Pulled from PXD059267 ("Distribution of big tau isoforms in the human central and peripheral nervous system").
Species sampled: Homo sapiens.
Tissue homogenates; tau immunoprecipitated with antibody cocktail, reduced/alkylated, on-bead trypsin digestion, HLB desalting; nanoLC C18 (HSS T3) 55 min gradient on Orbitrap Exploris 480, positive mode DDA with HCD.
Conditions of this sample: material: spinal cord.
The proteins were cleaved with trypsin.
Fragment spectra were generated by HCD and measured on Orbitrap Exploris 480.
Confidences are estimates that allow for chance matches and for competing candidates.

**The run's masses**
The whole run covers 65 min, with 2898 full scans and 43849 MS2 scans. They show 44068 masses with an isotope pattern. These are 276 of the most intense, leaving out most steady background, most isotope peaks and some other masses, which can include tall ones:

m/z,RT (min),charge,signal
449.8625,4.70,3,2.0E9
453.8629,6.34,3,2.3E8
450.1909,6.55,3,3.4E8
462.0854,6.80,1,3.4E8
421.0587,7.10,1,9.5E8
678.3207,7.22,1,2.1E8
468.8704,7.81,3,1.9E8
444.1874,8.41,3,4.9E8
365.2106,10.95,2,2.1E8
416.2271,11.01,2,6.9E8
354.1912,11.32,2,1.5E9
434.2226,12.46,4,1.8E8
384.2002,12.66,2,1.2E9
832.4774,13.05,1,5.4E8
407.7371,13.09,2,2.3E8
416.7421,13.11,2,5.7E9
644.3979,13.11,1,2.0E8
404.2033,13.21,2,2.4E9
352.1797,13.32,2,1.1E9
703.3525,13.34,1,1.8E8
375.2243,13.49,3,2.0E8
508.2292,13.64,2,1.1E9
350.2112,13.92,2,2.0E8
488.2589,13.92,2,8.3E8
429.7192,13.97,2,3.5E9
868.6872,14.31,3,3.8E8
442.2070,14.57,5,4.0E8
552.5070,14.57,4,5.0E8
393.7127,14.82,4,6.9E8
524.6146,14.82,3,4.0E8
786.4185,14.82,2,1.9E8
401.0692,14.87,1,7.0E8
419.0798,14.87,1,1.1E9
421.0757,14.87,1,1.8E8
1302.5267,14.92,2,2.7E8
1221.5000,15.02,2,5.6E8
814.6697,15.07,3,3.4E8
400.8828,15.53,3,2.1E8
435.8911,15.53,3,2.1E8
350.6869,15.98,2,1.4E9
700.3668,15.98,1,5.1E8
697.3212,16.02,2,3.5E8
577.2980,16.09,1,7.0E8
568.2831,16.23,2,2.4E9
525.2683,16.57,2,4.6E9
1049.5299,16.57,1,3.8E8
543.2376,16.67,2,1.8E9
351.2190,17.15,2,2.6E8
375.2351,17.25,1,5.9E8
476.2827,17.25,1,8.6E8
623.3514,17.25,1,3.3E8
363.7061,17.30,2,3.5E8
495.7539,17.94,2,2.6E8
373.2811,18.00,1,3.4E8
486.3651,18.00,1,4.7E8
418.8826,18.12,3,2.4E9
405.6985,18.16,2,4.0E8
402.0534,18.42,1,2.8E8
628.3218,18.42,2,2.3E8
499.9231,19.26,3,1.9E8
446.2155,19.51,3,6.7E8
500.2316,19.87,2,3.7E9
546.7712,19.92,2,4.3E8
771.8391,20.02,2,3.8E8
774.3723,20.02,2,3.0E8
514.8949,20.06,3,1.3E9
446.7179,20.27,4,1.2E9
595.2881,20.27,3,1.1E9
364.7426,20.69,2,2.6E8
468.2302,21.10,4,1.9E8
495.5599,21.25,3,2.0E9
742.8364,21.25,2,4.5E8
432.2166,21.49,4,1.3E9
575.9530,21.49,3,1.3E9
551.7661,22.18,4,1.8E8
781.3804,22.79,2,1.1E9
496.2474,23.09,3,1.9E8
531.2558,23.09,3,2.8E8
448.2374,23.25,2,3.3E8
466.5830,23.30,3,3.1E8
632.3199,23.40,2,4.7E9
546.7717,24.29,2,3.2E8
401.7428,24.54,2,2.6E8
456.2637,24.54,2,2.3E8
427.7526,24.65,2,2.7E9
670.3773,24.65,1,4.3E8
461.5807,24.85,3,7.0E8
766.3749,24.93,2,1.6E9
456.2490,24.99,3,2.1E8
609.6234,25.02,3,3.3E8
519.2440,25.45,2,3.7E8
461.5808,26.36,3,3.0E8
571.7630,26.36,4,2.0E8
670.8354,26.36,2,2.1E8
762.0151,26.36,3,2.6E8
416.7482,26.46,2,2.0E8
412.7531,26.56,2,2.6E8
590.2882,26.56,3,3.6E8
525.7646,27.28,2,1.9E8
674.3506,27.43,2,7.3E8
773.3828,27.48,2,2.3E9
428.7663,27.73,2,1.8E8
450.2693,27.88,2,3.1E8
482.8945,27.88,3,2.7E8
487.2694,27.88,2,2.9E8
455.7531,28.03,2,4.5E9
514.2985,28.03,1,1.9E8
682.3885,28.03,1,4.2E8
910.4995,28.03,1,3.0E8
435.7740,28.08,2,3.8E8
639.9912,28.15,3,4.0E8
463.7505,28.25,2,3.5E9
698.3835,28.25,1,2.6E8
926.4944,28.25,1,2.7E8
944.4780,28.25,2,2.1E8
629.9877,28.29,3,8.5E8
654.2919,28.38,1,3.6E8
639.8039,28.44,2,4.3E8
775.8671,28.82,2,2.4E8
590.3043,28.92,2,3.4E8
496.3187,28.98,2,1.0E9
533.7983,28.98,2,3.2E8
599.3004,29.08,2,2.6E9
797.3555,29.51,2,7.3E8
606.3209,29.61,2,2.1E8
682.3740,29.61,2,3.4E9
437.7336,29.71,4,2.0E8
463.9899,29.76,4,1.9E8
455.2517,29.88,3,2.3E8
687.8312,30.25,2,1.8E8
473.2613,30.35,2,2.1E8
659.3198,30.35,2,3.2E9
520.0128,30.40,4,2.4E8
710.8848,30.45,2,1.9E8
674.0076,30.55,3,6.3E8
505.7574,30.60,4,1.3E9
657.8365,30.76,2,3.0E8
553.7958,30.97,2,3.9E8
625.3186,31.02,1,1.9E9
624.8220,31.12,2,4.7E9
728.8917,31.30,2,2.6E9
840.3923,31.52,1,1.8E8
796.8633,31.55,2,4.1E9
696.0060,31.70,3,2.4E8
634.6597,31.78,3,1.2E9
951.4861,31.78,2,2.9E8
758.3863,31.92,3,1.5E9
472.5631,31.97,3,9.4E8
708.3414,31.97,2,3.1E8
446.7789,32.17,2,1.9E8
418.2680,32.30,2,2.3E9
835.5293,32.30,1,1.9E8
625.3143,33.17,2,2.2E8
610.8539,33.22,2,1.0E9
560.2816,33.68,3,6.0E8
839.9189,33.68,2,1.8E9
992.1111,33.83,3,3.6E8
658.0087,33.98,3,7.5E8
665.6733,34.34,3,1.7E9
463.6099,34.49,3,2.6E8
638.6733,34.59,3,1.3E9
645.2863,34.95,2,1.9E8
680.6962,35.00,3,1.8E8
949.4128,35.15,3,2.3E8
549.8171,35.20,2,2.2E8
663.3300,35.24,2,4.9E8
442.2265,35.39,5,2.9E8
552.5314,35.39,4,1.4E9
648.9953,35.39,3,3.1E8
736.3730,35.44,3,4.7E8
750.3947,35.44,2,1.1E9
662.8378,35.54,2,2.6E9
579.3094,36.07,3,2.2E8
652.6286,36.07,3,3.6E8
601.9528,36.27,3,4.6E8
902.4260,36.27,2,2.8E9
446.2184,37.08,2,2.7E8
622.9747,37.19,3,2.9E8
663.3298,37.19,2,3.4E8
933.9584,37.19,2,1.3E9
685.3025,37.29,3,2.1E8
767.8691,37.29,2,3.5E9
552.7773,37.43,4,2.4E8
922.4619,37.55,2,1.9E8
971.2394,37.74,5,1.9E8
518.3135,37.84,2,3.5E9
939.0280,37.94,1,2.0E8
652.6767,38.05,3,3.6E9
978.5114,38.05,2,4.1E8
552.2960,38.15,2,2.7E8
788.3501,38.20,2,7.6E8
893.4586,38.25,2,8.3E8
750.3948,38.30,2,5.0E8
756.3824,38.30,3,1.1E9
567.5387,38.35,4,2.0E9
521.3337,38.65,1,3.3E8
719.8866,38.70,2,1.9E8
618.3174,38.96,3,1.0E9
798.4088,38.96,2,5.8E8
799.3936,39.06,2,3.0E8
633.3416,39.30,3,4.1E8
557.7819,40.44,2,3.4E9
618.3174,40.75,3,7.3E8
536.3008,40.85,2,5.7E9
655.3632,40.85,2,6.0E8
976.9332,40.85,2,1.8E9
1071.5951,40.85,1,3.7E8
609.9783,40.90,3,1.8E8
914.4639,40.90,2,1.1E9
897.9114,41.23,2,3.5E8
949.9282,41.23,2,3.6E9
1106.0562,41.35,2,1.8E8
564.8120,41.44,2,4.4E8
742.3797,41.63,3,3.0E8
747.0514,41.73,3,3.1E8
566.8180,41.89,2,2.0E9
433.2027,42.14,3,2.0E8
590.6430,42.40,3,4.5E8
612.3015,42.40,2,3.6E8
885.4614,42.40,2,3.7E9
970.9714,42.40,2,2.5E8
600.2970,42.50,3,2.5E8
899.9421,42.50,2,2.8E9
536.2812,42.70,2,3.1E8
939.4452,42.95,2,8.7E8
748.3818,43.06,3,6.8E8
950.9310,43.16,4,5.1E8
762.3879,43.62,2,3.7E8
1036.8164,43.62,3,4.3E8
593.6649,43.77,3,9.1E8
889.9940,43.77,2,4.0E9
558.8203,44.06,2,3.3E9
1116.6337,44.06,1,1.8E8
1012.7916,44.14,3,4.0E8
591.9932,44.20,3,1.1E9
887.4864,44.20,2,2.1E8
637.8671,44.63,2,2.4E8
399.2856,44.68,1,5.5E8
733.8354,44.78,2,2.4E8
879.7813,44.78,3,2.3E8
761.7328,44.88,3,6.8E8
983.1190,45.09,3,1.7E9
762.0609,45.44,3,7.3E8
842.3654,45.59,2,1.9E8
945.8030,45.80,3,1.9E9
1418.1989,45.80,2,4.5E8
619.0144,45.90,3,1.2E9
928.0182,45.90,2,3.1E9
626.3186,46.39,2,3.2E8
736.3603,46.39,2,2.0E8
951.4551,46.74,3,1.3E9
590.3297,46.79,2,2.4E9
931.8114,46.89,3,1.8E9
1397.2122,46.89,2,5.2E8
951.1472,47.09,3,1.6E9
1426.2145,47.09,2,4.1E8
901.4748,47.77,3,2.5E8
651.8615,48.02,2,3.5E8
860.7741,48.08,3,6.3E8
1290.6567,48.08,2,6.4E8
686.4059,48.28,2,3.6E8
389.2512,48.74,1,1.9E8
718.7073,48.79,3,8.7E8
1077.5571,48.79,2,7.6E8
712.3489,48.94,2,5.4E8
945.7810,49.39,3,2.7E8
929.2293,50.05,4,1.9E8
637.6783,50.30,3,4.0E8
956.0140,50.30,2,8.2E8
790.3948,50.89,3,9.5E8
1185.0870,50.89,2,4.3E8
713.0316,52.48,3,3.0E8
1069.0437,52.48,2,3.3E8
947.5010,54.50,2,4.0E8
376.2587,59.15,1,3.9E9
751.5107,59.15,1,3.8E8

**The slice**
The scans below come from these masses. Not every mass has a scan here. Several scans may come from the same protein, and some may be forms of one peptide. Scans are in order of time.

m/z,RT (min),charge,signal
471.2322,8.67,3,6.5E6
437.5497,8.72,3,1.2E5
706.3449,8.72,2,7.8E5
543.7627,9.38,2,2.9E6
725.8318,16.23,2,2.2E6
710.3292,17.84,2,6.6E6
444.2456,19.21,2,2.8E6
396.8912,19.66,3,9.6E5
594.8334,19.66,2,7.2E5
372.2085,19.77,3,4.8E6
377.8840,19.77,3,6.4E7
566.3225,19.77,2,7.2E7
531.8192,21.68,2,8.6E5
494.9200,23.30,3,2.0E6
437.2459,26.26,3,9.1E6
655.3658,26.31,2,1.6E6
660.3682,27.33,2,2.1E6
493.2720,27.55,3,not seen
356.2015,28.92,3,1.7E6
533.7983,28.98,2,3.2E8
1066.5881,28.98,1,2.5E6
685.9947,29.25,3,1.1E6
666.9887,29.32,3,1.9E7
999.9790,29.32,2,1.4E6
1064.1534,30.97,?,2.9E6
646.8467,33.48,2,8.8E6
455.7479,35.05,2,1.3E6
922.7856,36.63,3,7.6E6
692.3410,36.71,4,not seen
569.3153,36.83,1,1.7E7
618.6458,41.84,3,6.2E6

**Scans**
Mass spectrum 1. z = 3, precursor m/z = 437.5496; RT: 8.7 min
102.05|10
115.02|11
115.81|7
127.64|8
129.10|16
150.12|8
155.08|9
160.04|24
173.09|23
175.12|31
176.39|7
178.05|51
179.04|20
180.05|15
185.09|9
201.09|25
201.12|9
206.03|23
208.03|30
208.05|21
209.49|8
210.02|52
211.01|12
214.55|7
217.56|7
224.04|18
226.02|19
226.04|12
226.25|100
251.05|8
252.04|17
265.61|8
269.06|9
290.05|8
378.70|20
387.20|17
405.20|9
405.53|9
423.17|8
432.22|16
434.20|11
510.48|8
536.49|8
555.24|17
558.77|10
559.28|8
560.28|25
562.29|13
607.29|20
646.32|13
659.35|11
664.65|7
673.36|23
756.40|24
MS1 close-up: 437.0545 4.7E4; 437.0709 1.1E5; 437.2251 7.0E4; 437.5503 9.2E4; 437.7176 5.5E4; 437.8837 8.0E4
Potential peptides:
1) PPSSGEPPKSGDR [99%]
Identified fragments: y1 (175.12), y7 (756.40), y7++ (378.70), y12++ (607.29), b6 (555.24), y5 (562.29), y4 (434.20), y6 (659.35), imm E (102.05), y11++ (558.77), y12+++ iso1 (405.53), y12+++ (405.20)

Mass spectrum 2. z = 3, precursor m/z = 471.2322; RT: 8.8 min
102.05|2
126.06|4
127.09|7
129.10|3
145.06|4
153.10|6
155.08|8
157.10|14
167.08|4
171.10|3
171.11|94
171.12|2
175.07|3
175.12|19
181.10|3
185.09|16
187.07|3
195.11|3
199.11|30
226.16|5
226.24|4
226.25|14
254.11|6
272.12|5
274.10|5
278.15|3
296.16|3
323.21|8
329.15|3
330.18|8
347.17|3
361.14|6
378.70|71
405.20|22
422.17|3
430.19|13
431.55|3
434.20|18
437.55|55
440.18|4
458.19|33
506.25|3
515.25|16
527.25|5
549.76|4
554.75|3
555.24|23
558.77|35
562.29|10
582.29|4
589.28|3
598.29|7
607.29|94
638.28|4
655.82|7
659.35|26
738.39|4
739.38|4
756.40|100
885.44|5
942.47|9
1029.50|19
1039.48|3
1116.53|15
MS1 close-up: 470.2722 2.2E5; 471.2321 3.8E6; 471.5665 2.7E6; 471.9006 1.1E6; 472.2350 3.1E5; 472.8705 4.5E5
Against scan 1, the neutral mass is about 101.05 Da heavier. Recurring here: that scan's y4, y5, y6, y7, y7++, y11++, y12++ and y12+++.
Potential peptides:
1) TPPSSGEPPKSGDR [99%]
Identified fragments: y7 (756.40), y12++ (607.29), a2 (171.11), y7++ (378.70), y13+++ (437.55), y11++ (558.77), internal PSSGE (458.19), b2 (199.11), y6 (659.35), internal PPSSGE (555.24), y12+++ (405.20), y1 (175.12), y10 (1029.50), y4 (434.20), y10++ (515.25), internal PS (185.09), y11 (1116.53), internal PS-CO (157.10), y5 (562.29), y9 (942.47), internal PPK (323.21), y6++ (330.18), y12-H2O++ (598.29), y13++ (655.82), internal PSS-H2O (254.11), internal SSGE (361.14), b6 (527.25), internal PSS (272.12), internal SGE (274.10), y8 (885.44), internal PK (226.16), y7-H2O (738.39), internal PPKSGD (582.29), internal PS-H2O (167.08), y11-H2O++ (549.76), y7-NH3 (739.38), b7-H2O (638.28), internal SG (145.06), internal GE (187.07), y10-H2O++ (506.25), internal PSSG (329.15), internal PP (195.11), b2-H2O (181.10), b3-H2O (278.15), y3 (347.17), b3 (296.16), internal SS (175.07), imm E (102.05)

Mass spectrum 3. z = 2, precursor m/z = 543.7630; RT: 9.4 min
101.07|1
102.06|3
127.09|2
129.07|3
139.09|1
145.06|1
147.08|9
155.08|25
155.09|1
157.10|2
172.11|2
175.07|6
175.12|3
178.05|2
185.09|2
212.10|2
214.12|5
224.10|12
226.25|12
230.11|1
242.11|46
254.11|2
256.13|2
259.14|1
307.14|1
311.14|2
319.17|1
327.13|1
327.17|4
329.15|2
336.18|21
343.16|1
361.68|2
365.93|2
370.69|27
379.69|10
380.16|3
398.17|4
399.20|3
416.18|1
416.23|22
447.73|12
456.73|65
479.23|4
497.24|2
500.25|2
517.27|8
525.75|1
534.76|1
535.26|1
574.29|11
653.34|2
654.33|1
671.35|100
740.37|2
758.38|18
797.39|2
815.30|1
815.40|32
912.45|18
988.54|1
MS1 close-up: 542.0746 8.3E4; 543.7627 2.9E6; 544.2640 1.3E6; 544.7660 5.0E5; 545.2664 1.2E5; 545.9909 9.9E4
Potential peptides:
1) SSPGSPGTPGSR [99%]
Identified fragments: y7 (671.35), y10++ (456.73), internal SPG (242.11), y9 (815.40), y8-H2O++ (370.69), internal PG (155.08), y4 (416.23), y7++ (336.18), y8 (758.38), y10 (912.45), internal SPG-H2O (224.10), y10-H2O++ (447.73), y6 (574.29), y8++ (379.69), a2 (147.08), y5 (517.27), b2 (175.07), b5-H2O (398.17), y7-H2O++ (327.17), y1 (175.12), y4-NH3 (399.20), internal PG-CO (127.09), y7-H2O (653.34), b4 (329.15), internal PGSPGT (497.24), internal SP-CO (157.10), y9-H2O (797.39), b3-H2O (254.11), b4-H2O (311.14), y11++ (500.25), internal SP (185.09), internal PGT (256.13), y8-H2O (740.37), parent-H2O++ iso1 (535.26), internal SPGT (343.16), y3 (319.17), internal GS (145.06), b5 (416.18), parent-H2O++ (534.76)

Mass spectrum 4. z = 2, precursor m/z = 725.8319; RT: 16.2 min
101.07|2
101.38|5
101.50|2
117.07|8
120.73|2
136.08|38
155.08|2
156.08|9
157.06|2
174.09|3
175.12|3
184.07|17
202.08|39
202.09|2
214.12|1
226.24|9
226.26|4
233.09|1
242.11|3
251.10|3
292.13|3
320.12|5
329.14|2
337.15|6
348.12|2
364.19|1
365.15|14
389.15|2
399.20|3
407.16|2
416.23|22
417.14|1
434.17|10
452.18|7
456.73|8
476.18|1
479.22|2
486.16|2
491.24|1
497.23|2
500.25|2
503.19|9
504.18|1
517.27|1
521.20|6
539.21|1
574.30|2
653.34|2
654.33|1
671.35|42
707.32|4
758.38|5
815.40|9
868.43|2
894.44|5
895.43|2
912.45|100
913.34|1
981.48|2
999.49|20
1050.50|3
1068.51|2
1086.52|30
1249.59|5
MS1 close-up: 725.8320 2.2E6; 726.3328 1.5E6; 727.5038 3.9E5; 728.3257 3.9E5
Relative to scan 3, the neutral mass is about 364.14 Da heavier. The peaks in common include scan 3's y5, y6, y7, y8, y9, y10, y10++ and y11++. Shifted by that mass: scan 3's b2 to 539.21 (b5 here).
Potential peptides:
1) (cam)-SGYSSPGSPGTPGSR [70%]
2) none of these [30%]
Identified fragments: y10 (912.45), y7 (671.35), b2 (202.08), imm Y (136.08), y12 (1086.52), y4 (416.23), y11 (999.49), b2-H2O (184.07), b3 (365.15), b4-H2O (434.17), y9 (815.40), y10++ (456.73), a1 (117.07), b4 (452.18), a3 (337.15), b5-H2O (521.20), y8 (758.38), y13 (1249.59), y10-H2O (894.44), internal YS (251.10), internal SPG (242.11), a2 (174.09), y4-NH3 (399.20), y1 (175.12), y12-H2O (1068.51), y10-NH3 (895.43), y11++ (500.25), y6 (574.30), internal SSPG (329.14), internal PG (155.08), y11-H2O (981.48), internal PGSPGT (497.23), y7-H2O (653.34), internal YS-H2O (233.09), b5 (539.21), y5 (517.27), y11-H2O++ (491.24)

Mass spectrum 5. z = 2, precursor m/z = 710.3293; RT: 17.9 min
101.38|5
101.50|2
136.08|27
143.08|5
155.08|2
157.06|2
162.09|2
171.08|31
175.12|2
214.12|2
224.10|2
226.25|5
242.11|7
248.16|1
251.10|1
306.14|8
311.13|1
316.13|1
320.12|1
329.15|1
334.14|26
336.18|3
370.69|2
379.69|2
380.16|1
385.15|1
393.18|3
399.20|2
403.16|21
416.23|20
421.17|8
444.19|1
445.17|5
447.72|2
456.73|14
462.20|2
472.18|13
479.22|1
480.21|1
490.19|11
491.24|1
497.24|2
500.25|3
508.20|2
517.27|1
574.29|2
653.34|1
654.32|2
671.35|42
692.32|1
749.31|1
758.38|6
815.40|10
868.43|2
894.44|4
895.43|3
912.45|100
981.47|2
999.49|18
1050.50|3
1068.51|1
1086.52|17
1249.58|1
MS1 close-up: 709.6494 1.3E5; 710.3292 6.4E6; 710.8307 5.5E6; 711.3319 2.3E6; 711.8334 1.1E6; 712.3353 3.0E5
Against scan 3, this peptide measures about 333.13 Da heavier. Shared peaks include that scan's y7, y7++, y8, y8++, y9, y10, y10++ and y11++. Shifted by that mass: that scan's b2 to 508.20 (b5 here), b5 to 749.31 (b8 here).
Potential peptides:
1) (+26)-SGYSSPGSPGTPGSR [80%]
2) none of these [20%]
Identified fragments: y10 (912.45), y7 (671.35), b2 (171.08), imm Y (136.08), b3 (334.14), b4-H2O (403.16), y4 (416.23), y11 (999.49), y12 (1086.52), y10++ (456.73), b5-H2O (490.19), y9 (815.40), b4 (421.17), a3 (306.14), internal SPG (242.11), y8 (758.38), a2 (143.08), y10-H2O (894.44), y11++ (500.25), y10-NH3 (895.43), y7++ (336.18), a4 (393.18), y6 (574.29), internal PG (155.08), y4-NH3 (399.20), y8-H2O++ (370.69), b5 (508.20), internal PGSPGT (497.24), y11-H2O (981.47), y8++ (379.69), y1 (175.12), y7-NH3 (654.32), internal SPG-H2O (224.10), y10-H2O++ (447.72), internal SSPG (329.15), y11-H2O++ (491.24), y13 (1249.58), internal YS (251.10), b8 (749.31), y5 (517.27), y12-H2O (1068.51), a5 (480.21), y7-H2O (653.34), b3-H2O (316.13)

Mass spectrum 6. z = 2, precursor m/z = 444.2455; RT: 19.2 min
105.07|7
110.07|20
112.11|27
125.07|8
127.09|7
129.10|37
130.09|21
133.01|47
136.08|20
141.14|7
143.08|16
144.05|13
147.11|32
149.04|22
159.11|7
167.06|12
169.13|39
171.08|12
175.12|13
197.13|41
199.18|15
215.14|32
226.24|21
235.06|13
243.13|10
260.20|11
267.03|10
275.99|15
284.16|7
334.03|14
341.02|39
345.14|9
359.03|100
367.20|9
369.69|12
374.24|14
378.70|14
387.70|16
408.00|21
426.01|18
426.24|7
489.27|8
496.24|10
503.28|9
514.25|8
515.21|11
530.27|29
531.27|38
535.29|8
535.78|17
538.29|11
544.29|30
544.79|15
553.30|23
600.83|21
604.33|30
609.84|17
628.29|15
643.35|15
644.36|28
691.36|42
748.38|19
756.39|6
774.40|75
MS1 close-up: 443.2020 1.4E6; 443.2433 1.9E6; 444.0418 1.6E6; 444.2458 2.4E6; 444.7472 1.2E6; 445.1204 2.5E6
Potential peptides: none found

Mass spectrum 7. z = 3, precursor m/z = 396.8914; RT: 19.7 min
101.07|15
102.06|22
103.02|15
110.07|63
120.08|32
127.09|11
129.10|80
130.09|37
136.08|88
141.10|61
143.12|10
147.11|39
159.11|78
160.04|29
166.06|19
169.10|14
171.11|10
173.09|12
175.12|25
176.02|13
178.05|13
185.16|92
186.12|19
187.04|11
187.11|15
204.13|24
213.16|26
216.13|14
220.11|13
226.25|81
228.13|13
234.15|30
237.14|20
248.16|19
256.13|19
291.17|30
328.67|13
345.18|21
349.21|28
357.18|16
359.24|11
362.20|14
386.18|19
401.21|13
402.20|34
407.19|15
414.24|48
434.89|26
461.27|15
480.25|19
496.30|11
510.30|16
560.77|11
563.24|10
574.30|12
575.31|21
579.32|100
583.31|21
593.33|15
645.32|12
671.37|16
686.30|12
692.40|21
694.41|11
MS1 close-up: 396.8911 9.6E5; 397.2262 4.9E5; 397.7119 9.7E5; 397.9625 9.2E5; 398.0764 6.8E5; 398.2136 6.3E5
Potential peptides:
1) (cam)-KLDLSNVQSK [55%]
2) K(cam)LDLSNVQSK [15%]
3) none of these [30%]
Identified fragments, assuming the first: y1-H2O (129.10), b2-H2O++ (141.10), b3 (414.24), y1 (147.11), y1-NH3 (130.09), y2 (234.15), y5 (575.31), y3-NH3 (345.18), b1 (186.12), b4-NH3 (510.30), y4 (461.27), imm Q (101.07), y2-H2O (216.13), y3 (362.20), y3-NH3++ (173.09), y6-NH3 (645.32)

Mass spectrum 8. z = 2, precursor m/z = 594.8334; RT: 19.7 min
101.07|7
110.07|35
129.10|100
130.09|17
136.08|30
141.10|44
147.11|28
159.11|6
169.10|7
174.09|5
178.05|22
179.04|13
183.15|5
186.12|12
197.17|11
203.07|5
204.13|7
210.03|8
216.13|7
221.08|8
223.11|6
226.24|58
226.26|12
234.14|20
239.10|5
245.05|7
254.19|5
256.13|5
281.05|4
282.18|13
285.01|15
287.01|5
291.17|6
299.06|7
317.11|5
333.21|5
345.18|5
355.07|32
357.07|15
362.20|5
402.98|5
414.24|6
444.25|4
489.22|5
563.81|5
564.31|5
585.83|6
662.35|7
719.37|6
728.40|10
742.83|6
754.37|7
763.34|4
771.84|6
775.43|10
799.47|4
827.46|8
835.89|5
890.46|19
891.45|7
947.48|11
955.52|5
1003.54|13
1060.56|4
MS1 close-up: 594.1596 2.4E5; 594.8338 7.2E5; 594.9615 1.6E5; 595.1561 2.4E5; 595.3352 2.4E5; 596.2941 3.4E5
Potential peptides:
1) (cam)-KLDLSNVQSK [55%]
2) K(cam)LDLSNVQSK [20%]
3) none of these [25%]
Identified fragments, assuming the first: y1-H2O (129.10), y1 (147.11), y2 (234.14), y8 (890.46), y1-NH3 (130.09), y9 (1003.54), b2-NH3 (282.18), b1 (186.12), b6 (728.40), y7 (775.43), b7 (827.46), y6 (662.35), y2-H2O (216.13), imm Q (101.07), parent-H2O++ (585.83), b3 (414.24), y3-NH3 (345.18), b8 (955.52), y3 (362.20), a7 (799.47), y4-NH3 (444.25)

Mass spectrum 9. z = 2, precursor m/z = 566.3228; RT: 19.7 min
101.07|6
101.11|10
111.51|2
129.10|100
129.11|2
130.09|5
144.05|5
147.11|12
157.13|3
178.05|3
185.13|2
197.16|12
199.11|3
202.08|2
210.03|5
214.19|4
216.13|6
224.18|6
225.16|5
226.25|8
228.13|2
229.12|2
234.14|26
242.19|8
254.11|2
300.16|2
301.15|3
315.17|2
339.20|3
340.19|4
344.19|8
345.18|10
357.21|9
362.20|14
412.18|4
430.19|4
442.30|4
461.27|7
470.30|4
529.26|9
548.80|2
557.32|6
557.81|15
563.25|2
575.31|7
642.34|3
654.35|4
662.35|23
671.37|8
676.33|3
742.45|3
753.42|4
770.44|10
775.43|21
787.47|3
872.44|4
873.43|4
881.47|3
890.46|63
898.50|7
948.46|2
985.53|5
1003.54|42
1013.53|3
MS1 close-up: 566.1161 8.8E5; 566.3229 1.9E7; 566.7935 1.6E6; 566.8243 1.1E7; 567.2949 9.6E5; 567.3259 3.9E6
Potential peptides:
1) KLDLSNVQSK [99%]
Identified fragments: y1-H2O (129.10), y8 (890.46), y9 (1003.54), y2 (234.14), y6 (662.35), y7 (775.43), parent-NH3++ (557.81), y3 (362.20), y1 (147.11), a1 (101.11), b7 (770.44), y3-NH3 (345.18), b3 (357.21), y3-H2O (344.19), b6 (671.37), b2 (242.19), b8 (898.50), y5 (575.31), y4 (461.27), y2-H2O (216.13), parent-H2O++ (557.32), imm Q (101.07), b2-H2O (224.18), y1-NH3 (130.09), b2-NH3 (225.16), b9 (985.53), y8-H2O (872.44), y8-NH3 (873.43), a4 (442.30), b4 (470.30), a2 (214.19), b3-NH3 (340.19), b6-NH3 (654.35), internal DLSN (430.19), b7-NH3 (753.42), b3-H2O (339.20), internal SNV (301.15), b8-NH3 (881.47), a7 (742.45), internal LSN (315.17), internal LD (229.12), internal SN (202.08), internal VQ (228.13)

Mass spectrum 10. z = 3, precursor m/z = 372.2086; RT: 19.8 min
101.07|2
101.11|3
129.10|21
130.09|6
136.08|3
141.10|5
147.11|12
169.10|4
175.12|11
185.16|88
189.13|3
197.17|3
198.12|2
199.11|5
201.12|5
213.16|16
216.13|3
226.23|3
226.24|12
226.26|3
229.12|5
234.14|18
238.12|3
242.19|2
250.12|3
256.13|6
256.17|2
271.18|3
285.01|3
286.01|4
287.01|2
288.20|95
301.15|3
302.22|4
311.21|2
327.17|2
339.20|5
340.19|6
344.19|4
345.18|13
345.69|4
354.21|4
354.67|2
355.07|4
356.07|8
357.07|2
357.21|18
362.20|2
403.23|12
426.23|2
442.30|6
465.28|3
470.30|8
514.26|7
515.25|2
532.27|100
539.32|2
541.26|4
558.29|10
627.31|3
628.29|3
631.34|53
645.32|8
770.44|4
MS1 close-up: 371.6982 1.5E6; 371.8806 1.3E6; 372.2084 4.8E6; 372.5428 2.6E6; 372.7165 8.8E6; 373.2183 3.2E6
Potential peptides:
1) KLDLSNVQ(-nh3)SK [40%]
2) KLDLSN(-nh3)VQSK [35%]
3) none of these [25%]
Identified fragments, assuming the first: y1-H2O (129.10), b3 (357.21), y2 (234.14), y3 (345.18), y1 (147.11), y5 (558.29), b4 (470.30), y6 (645.32), y1-NH3 (130.09), a4 (442.30), b3-NH3 (340.19), b3-H2O (339.20), y5-NH3 (541.26), b7 (770.44), y6-NH3 (628.29), a1 (101.11), y6-H2O (627.31), y2-H2O (216.13), y4-H2O (426.23), y3-H2O (327.17), b2 (242.19), b5-H2O (539.32)

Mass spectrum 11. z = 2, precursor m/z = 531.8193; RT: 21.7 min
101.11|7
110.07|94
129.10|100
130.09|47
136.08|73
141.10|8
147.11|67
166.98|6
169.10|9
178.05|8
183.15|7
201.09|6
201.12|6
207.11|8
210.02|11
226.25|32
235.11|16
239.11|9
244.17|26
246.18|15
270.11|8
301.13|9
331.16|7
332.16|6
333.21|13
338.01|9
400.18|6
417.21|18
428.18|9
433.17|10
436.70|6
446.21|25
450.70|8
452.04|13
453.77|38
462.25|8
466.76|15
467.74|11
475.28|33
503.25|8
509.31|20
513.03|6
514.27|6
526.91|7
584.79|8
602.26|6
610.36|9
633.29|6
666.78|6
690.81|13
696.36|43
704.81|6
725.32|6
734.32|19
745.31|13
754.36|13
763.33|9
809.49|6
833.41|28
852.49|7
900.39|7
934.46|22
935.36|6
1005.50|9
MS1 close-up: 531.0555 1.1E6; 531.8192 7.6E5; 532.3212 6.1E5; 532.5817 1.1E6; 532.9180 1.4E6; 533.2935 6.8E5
Potential peptides:
1) (carb)-IPAKTPPAPK [75%]
2) IPAK(carb)TPPAPK [15%]
Identified fragments, assuming the first: a1 (129.10), y1 (147.11), y1-NH3 (130.09), y9++ (453.77), y2 (244.17), y5 (509.31), y6 (610.36), imm K (101.11), y8 (809.49)

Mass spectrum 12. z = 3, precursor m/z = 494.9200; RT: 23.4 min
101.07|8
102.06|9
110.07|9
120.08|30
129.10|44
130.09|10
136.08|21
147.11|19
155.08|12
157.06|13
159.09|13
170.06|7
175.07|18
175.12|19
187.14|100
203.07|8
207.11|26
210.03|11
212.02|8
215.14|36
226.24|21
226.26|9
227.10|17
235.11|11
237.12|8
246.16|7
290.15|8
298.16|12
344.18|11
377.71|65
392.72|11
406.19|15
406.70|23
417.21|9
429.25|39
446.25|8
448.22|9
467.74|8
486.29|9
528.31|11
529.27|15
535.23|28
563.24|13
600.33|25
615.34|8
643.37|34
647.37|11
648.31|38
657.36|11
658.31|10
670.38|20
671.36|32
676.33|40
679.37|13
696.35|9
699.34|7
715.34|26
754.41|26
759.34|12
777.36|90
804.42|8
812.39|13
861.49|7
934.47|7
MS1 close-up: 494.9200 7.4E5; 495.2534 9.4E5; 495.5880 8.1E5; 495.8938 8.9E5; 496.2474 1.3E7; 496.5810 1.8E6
Potential peptides:
1) RAAFPGAPGEGPEAR [99%]
Identified fragments: a7 (643.37), b7 (671.36), imm F (120.08), y7 (715.34), b6 (600.33), y8++ (406.70), y1 (175.12), y5 (529.27), y8 (812.39), y6 (658.31), imm E (102.06), b4 (446.25), y2 (246.16)

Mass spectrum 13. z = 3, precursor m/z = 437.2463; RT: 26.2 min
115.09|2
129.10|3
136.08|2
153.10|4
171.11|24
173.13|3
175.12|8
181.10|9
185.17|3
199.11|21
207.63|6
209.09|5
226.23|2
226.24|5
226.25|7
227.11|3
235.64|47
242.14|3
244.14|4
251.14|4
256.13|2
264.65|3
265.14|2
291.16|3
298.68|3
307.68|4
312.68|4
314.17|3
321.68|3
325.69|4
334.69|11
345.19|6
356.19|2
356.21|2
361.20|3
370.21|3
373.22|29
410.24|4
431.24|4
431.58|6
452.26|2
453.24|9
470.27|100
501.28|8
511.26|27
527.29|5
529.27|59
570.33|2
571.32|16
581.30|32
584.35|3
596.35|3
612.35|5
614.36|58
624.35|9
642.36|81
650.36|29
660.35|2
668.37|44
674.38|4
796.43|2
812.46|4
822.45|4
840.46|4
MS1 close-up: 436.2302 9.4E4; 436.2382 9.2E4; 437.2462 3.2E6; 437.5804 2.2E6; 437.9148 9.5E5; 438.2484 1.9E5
Potential peptides:
1) SRTPSLPTPPTR [99%]
Identified fragments: y4 (470.27), b6 (642.36), b5 (529.27), a6 (614.36), y4++ (235.64), y6 (668.37), y6-H2O (650.36), y3 (373.22), b5-H2O (511.26), internal TP-CO (171.11), internal TP (199.11), y5 (571.32), y6++ (334.69), b6-H2O (624.35), y4-NH3 (453.24), internal TP-H2O (181.10), a5 (501.28), y1 (175.12), b3 (345.19), parent-H2O+++ iso1 (431.58), b2 (244.14), b6-H2O++ (312.68), parent-H2O+++ (431.24), b8 (840.46), y6-H2O++ (325.69), a8 (812.46), b8-H2O (822.45), b2-NH3 (227.11), b7++ (370.21), b7-H2O++ (361.20), b6++ (321.68), b5-H2O++ (256.13), y3-NH3 (356.19), b5++ (265.14), y4-H2O (452.26)

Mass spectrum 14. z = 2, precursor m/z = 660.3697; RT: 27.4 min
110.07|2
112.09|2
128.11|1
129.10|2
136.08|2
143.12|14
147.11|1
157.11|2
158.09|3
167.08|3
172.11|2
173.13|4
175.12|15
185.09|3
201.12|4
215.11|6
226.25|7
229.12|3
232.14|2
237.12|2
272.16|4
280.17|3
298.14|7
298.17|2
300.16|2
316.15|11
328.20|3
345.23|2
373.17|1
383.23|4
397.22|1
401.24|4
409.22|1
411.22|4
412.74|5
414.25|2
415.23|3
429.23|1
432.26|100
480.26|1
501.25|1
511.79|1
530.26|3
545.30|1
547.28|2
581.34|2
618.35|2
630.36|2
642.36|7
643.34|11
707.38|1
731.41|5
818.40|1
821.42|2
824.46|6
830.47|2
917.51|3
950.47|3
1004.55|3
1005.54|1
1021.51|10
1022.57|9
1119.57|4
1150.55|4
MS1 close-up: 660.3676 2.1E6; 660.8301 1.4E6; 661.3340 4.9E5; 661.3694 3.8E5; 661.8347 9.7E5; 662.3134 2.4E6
Potential peptides:
1) PSLPTPPTREPK [65%]
2) none of these [35%]
Identified fragments: y9 (1022.57), y7 (824.46), y7++ (412.74), b2-H2O (167.08), b2 (185.09), b3-H2O (280.17), y9-H2O (1004.55), y1-H2O (129.10), b3 (298.17), imm R-NH3 (112.09), y5 (630.36), y1 (147.11), y9++ (511.79), y9-NH3 (1005.54)

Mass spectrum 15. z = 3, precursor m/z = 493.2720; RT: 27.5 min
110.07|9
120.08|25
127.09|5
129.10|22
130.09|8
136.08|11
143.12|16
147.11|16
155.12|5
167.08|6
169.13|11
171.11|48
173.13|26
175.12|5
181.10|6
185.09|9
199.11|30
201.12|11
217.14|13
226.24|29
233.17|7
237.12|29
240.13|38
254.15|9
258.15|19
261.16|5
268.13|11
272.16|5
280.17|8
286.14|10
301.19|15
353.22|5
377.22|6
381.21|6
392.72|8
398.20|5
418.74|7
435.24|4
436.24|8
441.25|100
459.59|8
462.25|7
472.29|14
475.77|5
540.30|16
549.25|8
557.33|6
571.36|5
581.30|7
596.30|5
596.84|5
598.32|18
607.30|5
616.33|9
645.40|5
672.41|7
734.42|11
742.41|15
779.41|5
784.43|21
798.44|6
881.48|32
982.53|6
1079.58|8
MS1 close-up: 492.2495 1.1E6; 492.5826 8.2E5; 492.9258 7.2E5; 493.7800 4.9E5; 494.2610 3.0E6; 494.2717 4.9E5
Potential peptides:
1) TPSLPTPPTRE(cam)PK [30%]
2) none of these [70%]
Identified fragments: y7++ (441.25), a2 (171.11), y7 (881.48), b2 (199.11), internal SL-CO (173.13), y1-H2O (129.10), y6 (784.43), a3 (258.15), y9++ (540.30), y1 (147.11), internal SL (201.12), b3-H2O (268.13), b3 (286.14), internal PS (185.09), y1-NH3 (130.09), y9 (1079.58), y12+++ (459.59), y6++ (392.72), y8 (982.53), b4-H2O (381.21), b2-H2O (181.10), internal PS-H2O (167.08), y10++ (596.84)

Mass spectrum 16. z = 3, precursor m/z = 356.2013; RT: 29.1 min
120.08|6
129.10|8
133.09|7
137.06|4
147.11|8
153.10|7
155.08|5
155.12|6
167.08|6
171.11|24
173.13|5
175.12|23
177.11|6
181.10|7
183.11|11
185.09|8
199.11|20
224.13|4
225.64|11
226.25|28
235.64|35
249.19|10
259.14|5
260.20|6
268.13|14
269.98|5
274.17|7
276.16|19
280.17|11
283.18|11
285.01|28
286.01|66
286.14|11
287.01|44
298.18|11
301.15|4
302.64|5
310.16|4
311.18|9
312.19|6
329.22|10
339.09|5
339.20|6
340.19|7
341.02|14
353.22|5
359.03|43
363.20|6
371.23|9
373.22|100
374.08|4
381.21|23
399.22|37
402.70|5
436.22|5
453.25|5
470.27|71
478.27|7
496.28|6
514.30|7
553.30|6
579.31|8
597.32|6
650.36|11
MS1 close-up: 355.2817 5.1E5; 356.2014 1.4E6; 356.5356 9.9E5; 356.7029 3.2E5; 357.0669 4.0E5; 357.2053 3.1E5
Relative to scan 13, this peptide measures about 243.14 Da lighter. The peaks in common include scan 13's y1, y3, y4 and y4++. Shifted by that mass: that scan's b5 to 286.14 (b3 here), b6 to 399.22 (b4 here), b8 to 597.32 (b6 here).
Potential peptides:
1) TPSLPTPPTR [99%]
Identified fragments: y3 (373.22), y4 (470.27), b4 (399.22), y4++ (235.64), a2 (171.11), b4-H2O (381.21), y1 (175.12), b2 (199.11), y2 (276.16), b3-H2O (268.13), y6-H2O (650.36), b3 (286.14), internal PSL-H2O (280.17), internal PSL (298.18), a4 (371.23), b6-H2O (579.31), internal PS (185.09), b5-H2O (478.27), b2-H2O (181.10), b5 (496.28), b6 (597.32), internal PS-H2O (167.08), internal LPT (312.19), y2-NH3 (259.14), y4-NH3 (453.25)

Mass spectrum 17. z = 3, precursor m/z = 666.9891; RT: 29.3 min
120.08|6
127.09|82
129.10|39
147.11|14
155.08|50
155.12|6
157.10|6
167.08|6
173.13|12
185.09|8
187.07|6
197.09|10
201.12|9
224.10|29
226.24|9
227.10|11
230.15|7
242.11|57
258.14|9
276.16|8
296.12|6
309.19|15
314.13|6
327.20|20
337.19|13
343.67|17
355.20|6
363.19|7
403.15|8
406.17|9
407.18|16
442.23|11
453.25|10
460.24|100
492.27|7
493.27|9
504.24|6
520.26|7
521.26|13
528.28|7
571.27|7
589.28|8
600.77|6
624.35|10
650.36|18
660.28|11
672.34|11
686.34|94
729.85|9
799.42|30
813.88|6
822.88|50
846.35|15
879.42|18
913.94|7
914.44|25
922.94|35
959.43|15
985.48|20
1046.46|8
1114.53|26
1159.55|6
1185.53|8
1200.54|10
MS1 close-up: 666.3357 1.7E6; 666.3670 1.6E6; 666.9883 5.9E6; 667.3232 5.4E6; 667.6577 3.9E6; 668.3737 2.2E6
Potential peptides:
1) GPSLGEDTKEADLPEPSEK [99%]
Identified fragments: y4 (460.24), y6 (686.34), a2 (127.09), b3 (242.11), b2 (155.08), y15++ (822.88), y1-H2O (129.10), y17++ (922.94), y7 (799.42), b3-H2O (224.10), y10 (1114.53), y8 (914.44), a4 (327.20), y9 (985.48), y16++ (879.42), y6++ (343.67), y1 (147.11), b4-H2O (337.19), internal SL-CO (173.13), y12++ (672.34), y4-H2O (442.23), internal PE (227.10), b12 (1200.54), y2-H2O (258.14), y13++ (729.85), internal SL (201.12), y2 (276.16), y5 (589.28), internal GEDT (403.15), internal PS (185.09), y5-H2O (571.27), y3 (363.19), internal TK (230.15), y17-H2O++ (913.94), y15-H2O++ (813.88), internal GE (187.07), b12++ (600.77), internal PS-H2O (167.08), b4 (355.20), internal EPS (314.13), internal EPS-H2O (296.12), internal PS-CO (157.10)

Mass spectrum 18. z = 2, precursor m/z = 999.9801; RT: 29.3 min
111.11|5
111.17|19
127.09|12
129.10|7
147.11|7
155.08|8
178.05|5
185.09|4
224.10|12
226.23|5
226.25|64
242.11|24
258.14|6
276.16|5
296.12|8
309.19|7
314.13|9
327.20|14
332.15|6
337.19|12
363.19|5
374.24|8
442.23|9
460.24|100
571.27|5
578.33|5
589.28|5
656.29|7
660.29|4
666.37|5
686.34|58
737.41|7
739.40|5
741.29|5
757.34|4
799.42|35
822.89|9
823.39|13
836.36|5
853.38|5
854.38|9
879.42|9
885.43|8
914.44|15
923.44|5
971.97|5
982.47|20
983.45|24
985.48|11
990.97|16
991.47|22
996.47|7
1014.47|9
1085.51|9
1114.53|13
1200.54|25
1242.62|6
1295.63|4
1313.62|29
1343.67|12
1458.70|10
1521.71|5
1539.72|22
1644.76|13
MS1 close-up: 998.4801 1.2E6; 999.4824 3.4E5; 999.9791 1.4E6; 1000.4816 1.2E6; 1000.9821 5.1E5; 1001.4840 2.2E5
Same neutral mass as scan 17, in a different charge state and at about the same time. Shared peaks include scan 17's y5, y6, y7, y8, y9, y10, y15++ and y16++.
Potential peptides:
1) GPSLGEDTKEADLPEPSEK [99%]
Identified fragments: y4 (460.24), y6 (686.34), y7 (799.42), b13 (1313.62), b12 (1200.54), b3 (242.11), b15 (1539.72), parent-NH3++ (991.47), parent-H2O++ (990.97), y8 (914.44), y15 (1644.76), y10 (1114.53), y15++ iso1 (823.39), b3-H2O (224.10), b4-H2O (337.19), a2 (127.09), y12 (1343.67), y9 (985.48), y13 (1458.70), y15++ (822.89), y4-H2O (442.23), internal EPS (314.13), b11 (1085.51), y16++ (879.42), b10 (1014.47), b2 (155.08), internal EPS-H2O (296.12), b9 (885.43), y1-H2O (129.10), b7 (656.29), b10-H2O (996.47), y1 (147.11), y11 (1242.62), y2-H2O (258.14), y3 (363.19), y2 (276.16), y5-H2O (571.27), y5 (589.28), b15-H2O (1521.71), b8 (757.34), internal PS (185.09)

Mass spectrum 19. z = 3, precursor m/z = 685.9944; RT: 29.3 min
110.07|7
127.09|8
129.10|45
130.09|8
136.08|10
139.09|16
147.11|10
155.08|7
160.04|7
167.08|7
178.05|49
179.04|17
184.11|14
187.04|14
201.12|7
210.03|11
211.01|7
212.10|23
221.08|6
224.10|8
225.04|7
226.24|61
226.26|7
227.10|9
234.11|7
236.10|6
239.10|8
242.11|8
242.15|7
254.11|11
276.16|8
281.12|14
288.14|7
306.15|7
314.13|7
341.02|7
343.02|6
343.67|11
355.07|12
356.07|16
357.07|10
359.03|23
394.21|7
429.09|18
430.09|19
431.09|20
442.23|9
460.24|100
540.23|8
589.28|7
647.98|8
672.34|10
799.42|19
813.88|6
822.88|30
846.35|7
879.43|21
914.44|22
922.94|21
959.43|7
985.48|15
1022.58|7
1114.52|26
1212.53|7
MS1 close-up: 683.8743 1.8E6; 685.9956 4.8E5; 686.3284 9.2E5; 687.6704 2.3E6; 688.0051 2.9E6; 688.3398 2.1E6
Relative to scan 18, the neutral mass is about 57.02 Da heavier. Recurring here: that scan's y4, y5, y7, y8, y9, y10, y15++ and y16++. Shifted by that mass: scan 18's b2 to 212.10.
Potential peptides:
1) (cam)-GPSLGEDTKEADLPEPSEK [70%]
2) none of these [30%]
Identified fragments: y4 (460.24), y1-H2O (129.10), y15++ (822.88), y10 (1114.52), b2 (212.10), y8 (914.44), y16++ (879.43), y17++ (922.94), y7 (799.42), y9 (985.48), b3-H2O (281.12), a2 (184.11), y6++ (343.67), y1 (147.11), y12++ (672.34), internal PE (227.10), y4-H2O (442.23), y18+++ (647.98), y1-NH3 (130.09), y2 (276.16), internal PEPSE (540.23), y5 (589.28), b4-H2O (394.21), internal EPS (314.13), internal SL (201.12), y15-H2O++ (813.88)

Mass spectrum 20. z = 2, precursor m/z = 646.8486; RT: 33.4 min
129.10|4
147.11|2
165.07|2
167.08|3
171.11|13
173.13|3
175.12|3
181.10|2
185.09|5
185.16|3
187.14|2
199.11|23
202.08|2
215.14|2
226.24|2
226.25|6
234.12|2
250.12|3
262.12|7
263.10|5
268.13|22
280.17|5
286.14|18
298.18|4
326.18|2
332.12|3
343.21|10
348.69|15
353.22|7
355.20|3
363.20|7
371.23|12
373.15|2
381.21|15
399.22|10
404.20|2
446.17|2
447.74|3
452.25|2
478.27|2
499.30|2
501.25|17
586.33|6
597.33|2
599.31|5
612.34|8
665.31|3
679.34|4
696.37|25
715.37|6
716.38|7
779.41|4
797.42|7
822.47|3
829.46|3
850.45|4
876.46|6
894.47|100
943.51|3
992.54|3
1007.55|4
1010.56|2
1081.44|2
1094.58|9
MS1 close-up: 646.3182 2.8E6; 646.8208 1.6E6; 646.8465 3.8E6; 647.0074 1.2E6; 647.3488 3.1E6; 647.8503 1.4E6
Compared with scan 16, this peptide measures about 226.10 Da heavier. Shared peaks include scan 16's b2, b3, b4 and b6. Moved by the same mass, divided by the ion's charge: scan 16's y3 to 599.31 (y5 here), y4 to 696.37 (y6 here), y4++ to 348.69 (y6++ here).
Potential peptides:
1) TPSLPTPPTREP [99%]
Identified fragments: y8 (894.47), y6 (696.37), b2 (199.11), b3-H2O (268.13), b3 (286.14), y6++ (348.69), b4-H2O (381.21), a2 (171.11), a4 (371.23), b4 (399.22), y10 (1094.58), y7 (797.42), y8-H2O (876.46), internal PSL-H2O (280.17), internal PS (185.09), y5 (599.31), internal PSL (298.18), y6-NH3 (679.34), y7-H2O (779.41), y9 (1007.55), y8++ (447.74), internal PS-H2O (167.08), b6 (597.33), b2-H2O (181.10), b5-H2O (478.27)

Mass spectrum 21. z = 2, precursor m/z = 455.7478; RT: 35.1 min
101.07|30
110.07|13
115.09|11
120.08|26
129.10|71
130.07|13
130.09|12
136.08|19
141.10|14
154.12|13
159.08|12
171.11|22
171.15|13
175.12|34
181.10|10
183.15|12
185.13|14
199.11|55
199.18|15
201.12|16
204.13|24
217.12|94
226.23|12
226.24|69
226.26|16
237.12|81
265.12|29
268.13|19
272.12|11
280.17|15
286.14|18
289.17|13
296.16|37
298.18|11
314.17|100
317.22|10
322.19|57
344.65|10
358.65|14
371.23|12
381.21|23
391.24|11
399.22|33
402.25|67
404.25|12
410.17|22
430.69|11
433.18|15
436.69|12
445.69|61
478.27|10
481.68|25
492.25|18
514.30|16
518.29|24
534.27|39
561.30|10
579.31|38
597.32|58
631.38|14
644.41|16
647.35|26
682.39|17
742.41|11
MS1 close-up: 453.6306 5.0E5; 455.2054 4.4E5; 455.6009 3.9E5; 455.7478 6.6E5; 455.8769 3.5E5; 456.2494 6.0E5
Against scan 16, this peptide measures about 156.10 Da lighter. The peaks in common include scan 16's b2, b3, b4 and b6. Moved by the same mass: that scan's y3 to 217.12 (y2 here), y4 to 314.17 (y3 here).
Potential peptides:
1) TPSLPTPPT [98%]
Identified fragments: y3 (314.17), y2 (217.12), b6 (597.32), b2 (199.11), b6-H2O (579.31), y3-H2O (296.16), b4 (399.22), b4-H2O (381.21), a2 (171.11), b3-H2O (268.13), b3 (286.14), internal PSL-H2O (280.17), a4 (371.23), internal PSL (298.18), b5-H2O (478.27), b2-H2O (181.10)

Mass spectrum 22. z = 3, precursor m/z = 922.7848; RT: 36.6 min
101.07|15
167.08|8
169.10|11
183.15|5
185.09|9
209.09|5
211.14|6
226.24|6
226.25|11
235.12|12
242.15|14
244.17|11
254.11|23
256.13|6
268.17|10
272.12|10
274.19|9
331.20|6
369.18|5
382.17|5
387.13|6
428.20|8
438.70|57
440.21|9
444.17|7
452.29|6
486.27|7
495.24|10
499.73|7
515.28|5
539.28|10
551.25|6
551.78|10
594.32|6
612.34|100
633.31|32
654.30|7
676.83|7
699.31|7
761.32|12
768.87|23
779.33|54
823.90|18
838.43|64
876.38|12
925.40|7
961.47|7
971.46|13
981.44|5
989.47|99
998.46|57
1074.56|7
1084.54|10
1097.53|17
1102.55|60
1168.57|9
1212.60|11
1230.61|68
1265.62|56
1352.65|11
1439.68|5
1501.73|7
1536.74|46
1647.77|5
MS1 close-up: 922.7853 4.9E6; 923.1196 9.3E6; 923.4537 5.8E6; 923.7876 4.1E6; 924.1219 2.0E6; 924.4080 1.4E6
Potential peptides:
1) HPTPGSSDPLIQPSSPAVC(cam)PEPPSSPK [99%]
Identified fragments: y6 (612.34), b10 (989.47), b12 (1230.61), y8 (838.43), b11 (1102.55), y9 (998.46), b9++ (438.70), y12 (1265.62), b8 (779.33), y15 (1536.74), y12++ (633.31), internal PSS-H2O (254.11), y15++ (768.87), y16-H2O++ (823.90), y10 (1097.53), imm Q (101.07), internal IQ (242.15), b10-H2O (971.46), b8-H2O (761.32), b2 (235.12), b9 (876.38), b12-H2O (1212.60), internal PA (169.10), y2 (244.17), y13 (1352.65), internal PAV (268.17), b11++ (551.78), internal PSS (272.12), b10++ (495.24), internal PSSPAV (539.28), b11-H2O (1084.54), internal PTPGS (440.21), y11 (1168.57), internal PS (185.09), internal PS-H2O (167.08), internal PAVC(cam) (428.20), a10 (961.47), internal PGSSD (444.17), y13++ (676.83), b15 (1501.73), y9++ (499.73), a11 (1074.56), internal PL (211.14), y3 (331.20), y6-H2O (594.32), internal TPG (256.13), internal PLIQ (452.29), internal C(cam)PE (387.13), y9-NH3 (981.44), internal PL-CO (183.15), y14 (1439.68), internal PSSP (369.18), y16-NH3 (1647.77), y5 (515.28)

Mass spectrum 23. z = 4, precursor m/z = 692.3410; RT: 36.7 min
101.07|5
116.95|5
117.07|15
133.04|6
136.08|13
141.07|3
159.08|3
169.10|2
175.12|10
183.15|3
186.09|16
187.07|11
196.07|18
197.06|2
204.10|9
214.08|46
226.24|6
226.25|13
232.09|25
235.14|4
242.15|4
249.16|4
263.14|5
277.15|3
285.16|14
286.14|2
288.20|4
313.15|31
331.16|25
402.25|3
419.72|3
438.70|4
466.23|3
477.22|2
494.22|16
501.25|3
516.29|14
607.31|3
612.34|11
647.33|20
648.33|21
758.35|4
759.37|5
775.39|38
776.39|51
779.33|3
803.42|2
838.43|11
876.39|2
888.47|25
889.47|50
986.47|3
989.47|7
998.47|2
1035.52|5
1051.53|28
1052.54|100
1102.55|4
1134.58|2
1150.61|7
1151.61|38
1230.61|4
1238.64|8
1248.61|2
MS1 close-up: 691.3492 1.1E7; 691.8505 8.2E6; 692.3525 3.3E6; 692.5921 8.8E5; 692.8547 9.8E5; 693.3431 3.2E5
The same neutral mass as scan 22, in a different charge state and at about the same time. The peaks in common include scan 22's b9, b9++, b10, b11, b12, y6, y8 and y9.
Potential peptides:
1) HPTPGSSDPLIQPSSPAVC(cam)PEPPSSPK [90%]
Identified fragments: y6 (612.34), y8 (838.43), b10 (989.47), imm C(cam) (133.04), imm Q (101.07), b12 (1230.61), b9++ (438.70), b11 (1102.55), b8 (779.33), y8++ (419.72), y9 (998.47), b9 (876.39)

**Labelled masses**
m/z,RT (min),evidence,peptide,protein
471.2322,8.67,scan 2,TPPSSGEPPKSGDR,MAPT
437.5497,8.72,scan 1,PPSSGEPPKSGDR,MAPT
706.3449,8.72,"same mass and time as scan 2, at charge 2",TPPSSGEPPKSGDR,MAPT
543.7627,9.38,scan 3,SSPGSPGTPGSR,MAPT
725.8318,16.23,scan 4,(cam)-SGYSSPGSPGTPGSR (uncertain),"MAPT, if the peptide is right"
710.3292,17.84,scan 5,(+26)-SGYSSPGSPGTPGSR (uncertain),"MAPT, if the peptide is right"
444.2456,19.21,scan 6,unlabelled,-
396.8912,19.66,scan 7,(cam)-KLDLSNVQSK (uncertain),"MAPT, if the peptide is right"
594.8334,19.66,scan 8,(cam)-KLDLSNVQSK (uncertain),"MAPT, if the peptide is right"
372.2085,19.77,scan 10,KLDLSNVQ(-nh3)SK (only a guess),"MAPT, if the peptide is right"
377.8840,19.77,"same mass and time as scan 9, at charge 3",KLDLSNVQSK,MAPT
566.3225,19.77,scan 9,KLDLSNVQSK,MAPT
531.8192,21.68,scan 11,(carb)-IPAKTPPAPK (site uncertain),MAPT
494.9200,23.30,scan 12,RAAFPGAPGEGPEAR,MAPT
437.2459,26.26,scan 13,SRTPSLPTPPTR,MAPT
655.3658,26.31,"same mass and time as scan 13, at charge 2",SRTPSLPTPPTR,MAPT
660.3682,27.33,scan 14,PSLPTPPTREPK (uncertain),"MAPT, if the peptide is right"
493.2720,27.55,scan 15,TPSLPTPPTRE(cam)PK (only a guess),"MAPT, if the peptide is right"
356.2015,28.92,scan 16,TPSLPTPPTR,MAPT
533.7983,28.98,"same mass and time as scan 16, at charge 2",TPSLPTPPTR,MAPT
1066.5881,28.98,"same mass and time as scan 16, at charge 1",TPSLPTPPTR,MAPT
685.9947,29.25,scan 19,(cam)-GPSLGEDTKEADLPEPSEK (uncertain),"MAPT, if the peptide is right"
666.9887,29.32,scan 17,GPSLGEDTKEADLPEPSEK,MAPT
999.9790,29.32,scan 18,GPSLGEDTKEADLPEPSEK,MAPT
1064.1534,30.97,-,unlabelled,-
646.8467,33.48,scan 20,TPSLPTPPTREP,MAPT
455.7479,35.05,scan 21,TPSLPTPPT,MAPT
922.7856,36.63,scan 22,HPTPGSSDPLIQPSSPAVC(cam)PEPPSSPK,MAPT
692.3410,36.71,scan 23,HPTPGSSDPLIQPSSPAVC(cam)PEPPSSPK,MAPT
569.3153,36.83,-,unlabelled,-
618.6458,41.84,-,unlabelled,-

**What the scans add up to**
- Scans 1, 2, 3, 9, 11, 12, 13, 16, 17, 18, 20, 21, 22 and 23: 12 peptides of Microtubule-associated protein tau (MAPT, P10636). These scans cover residues 324-357, 414-440, 488-511, 515-540 and 598-607 of its 758 residues. Scans 4, 5, 7, 8, 10, 14, 15 and 19 may belong here too.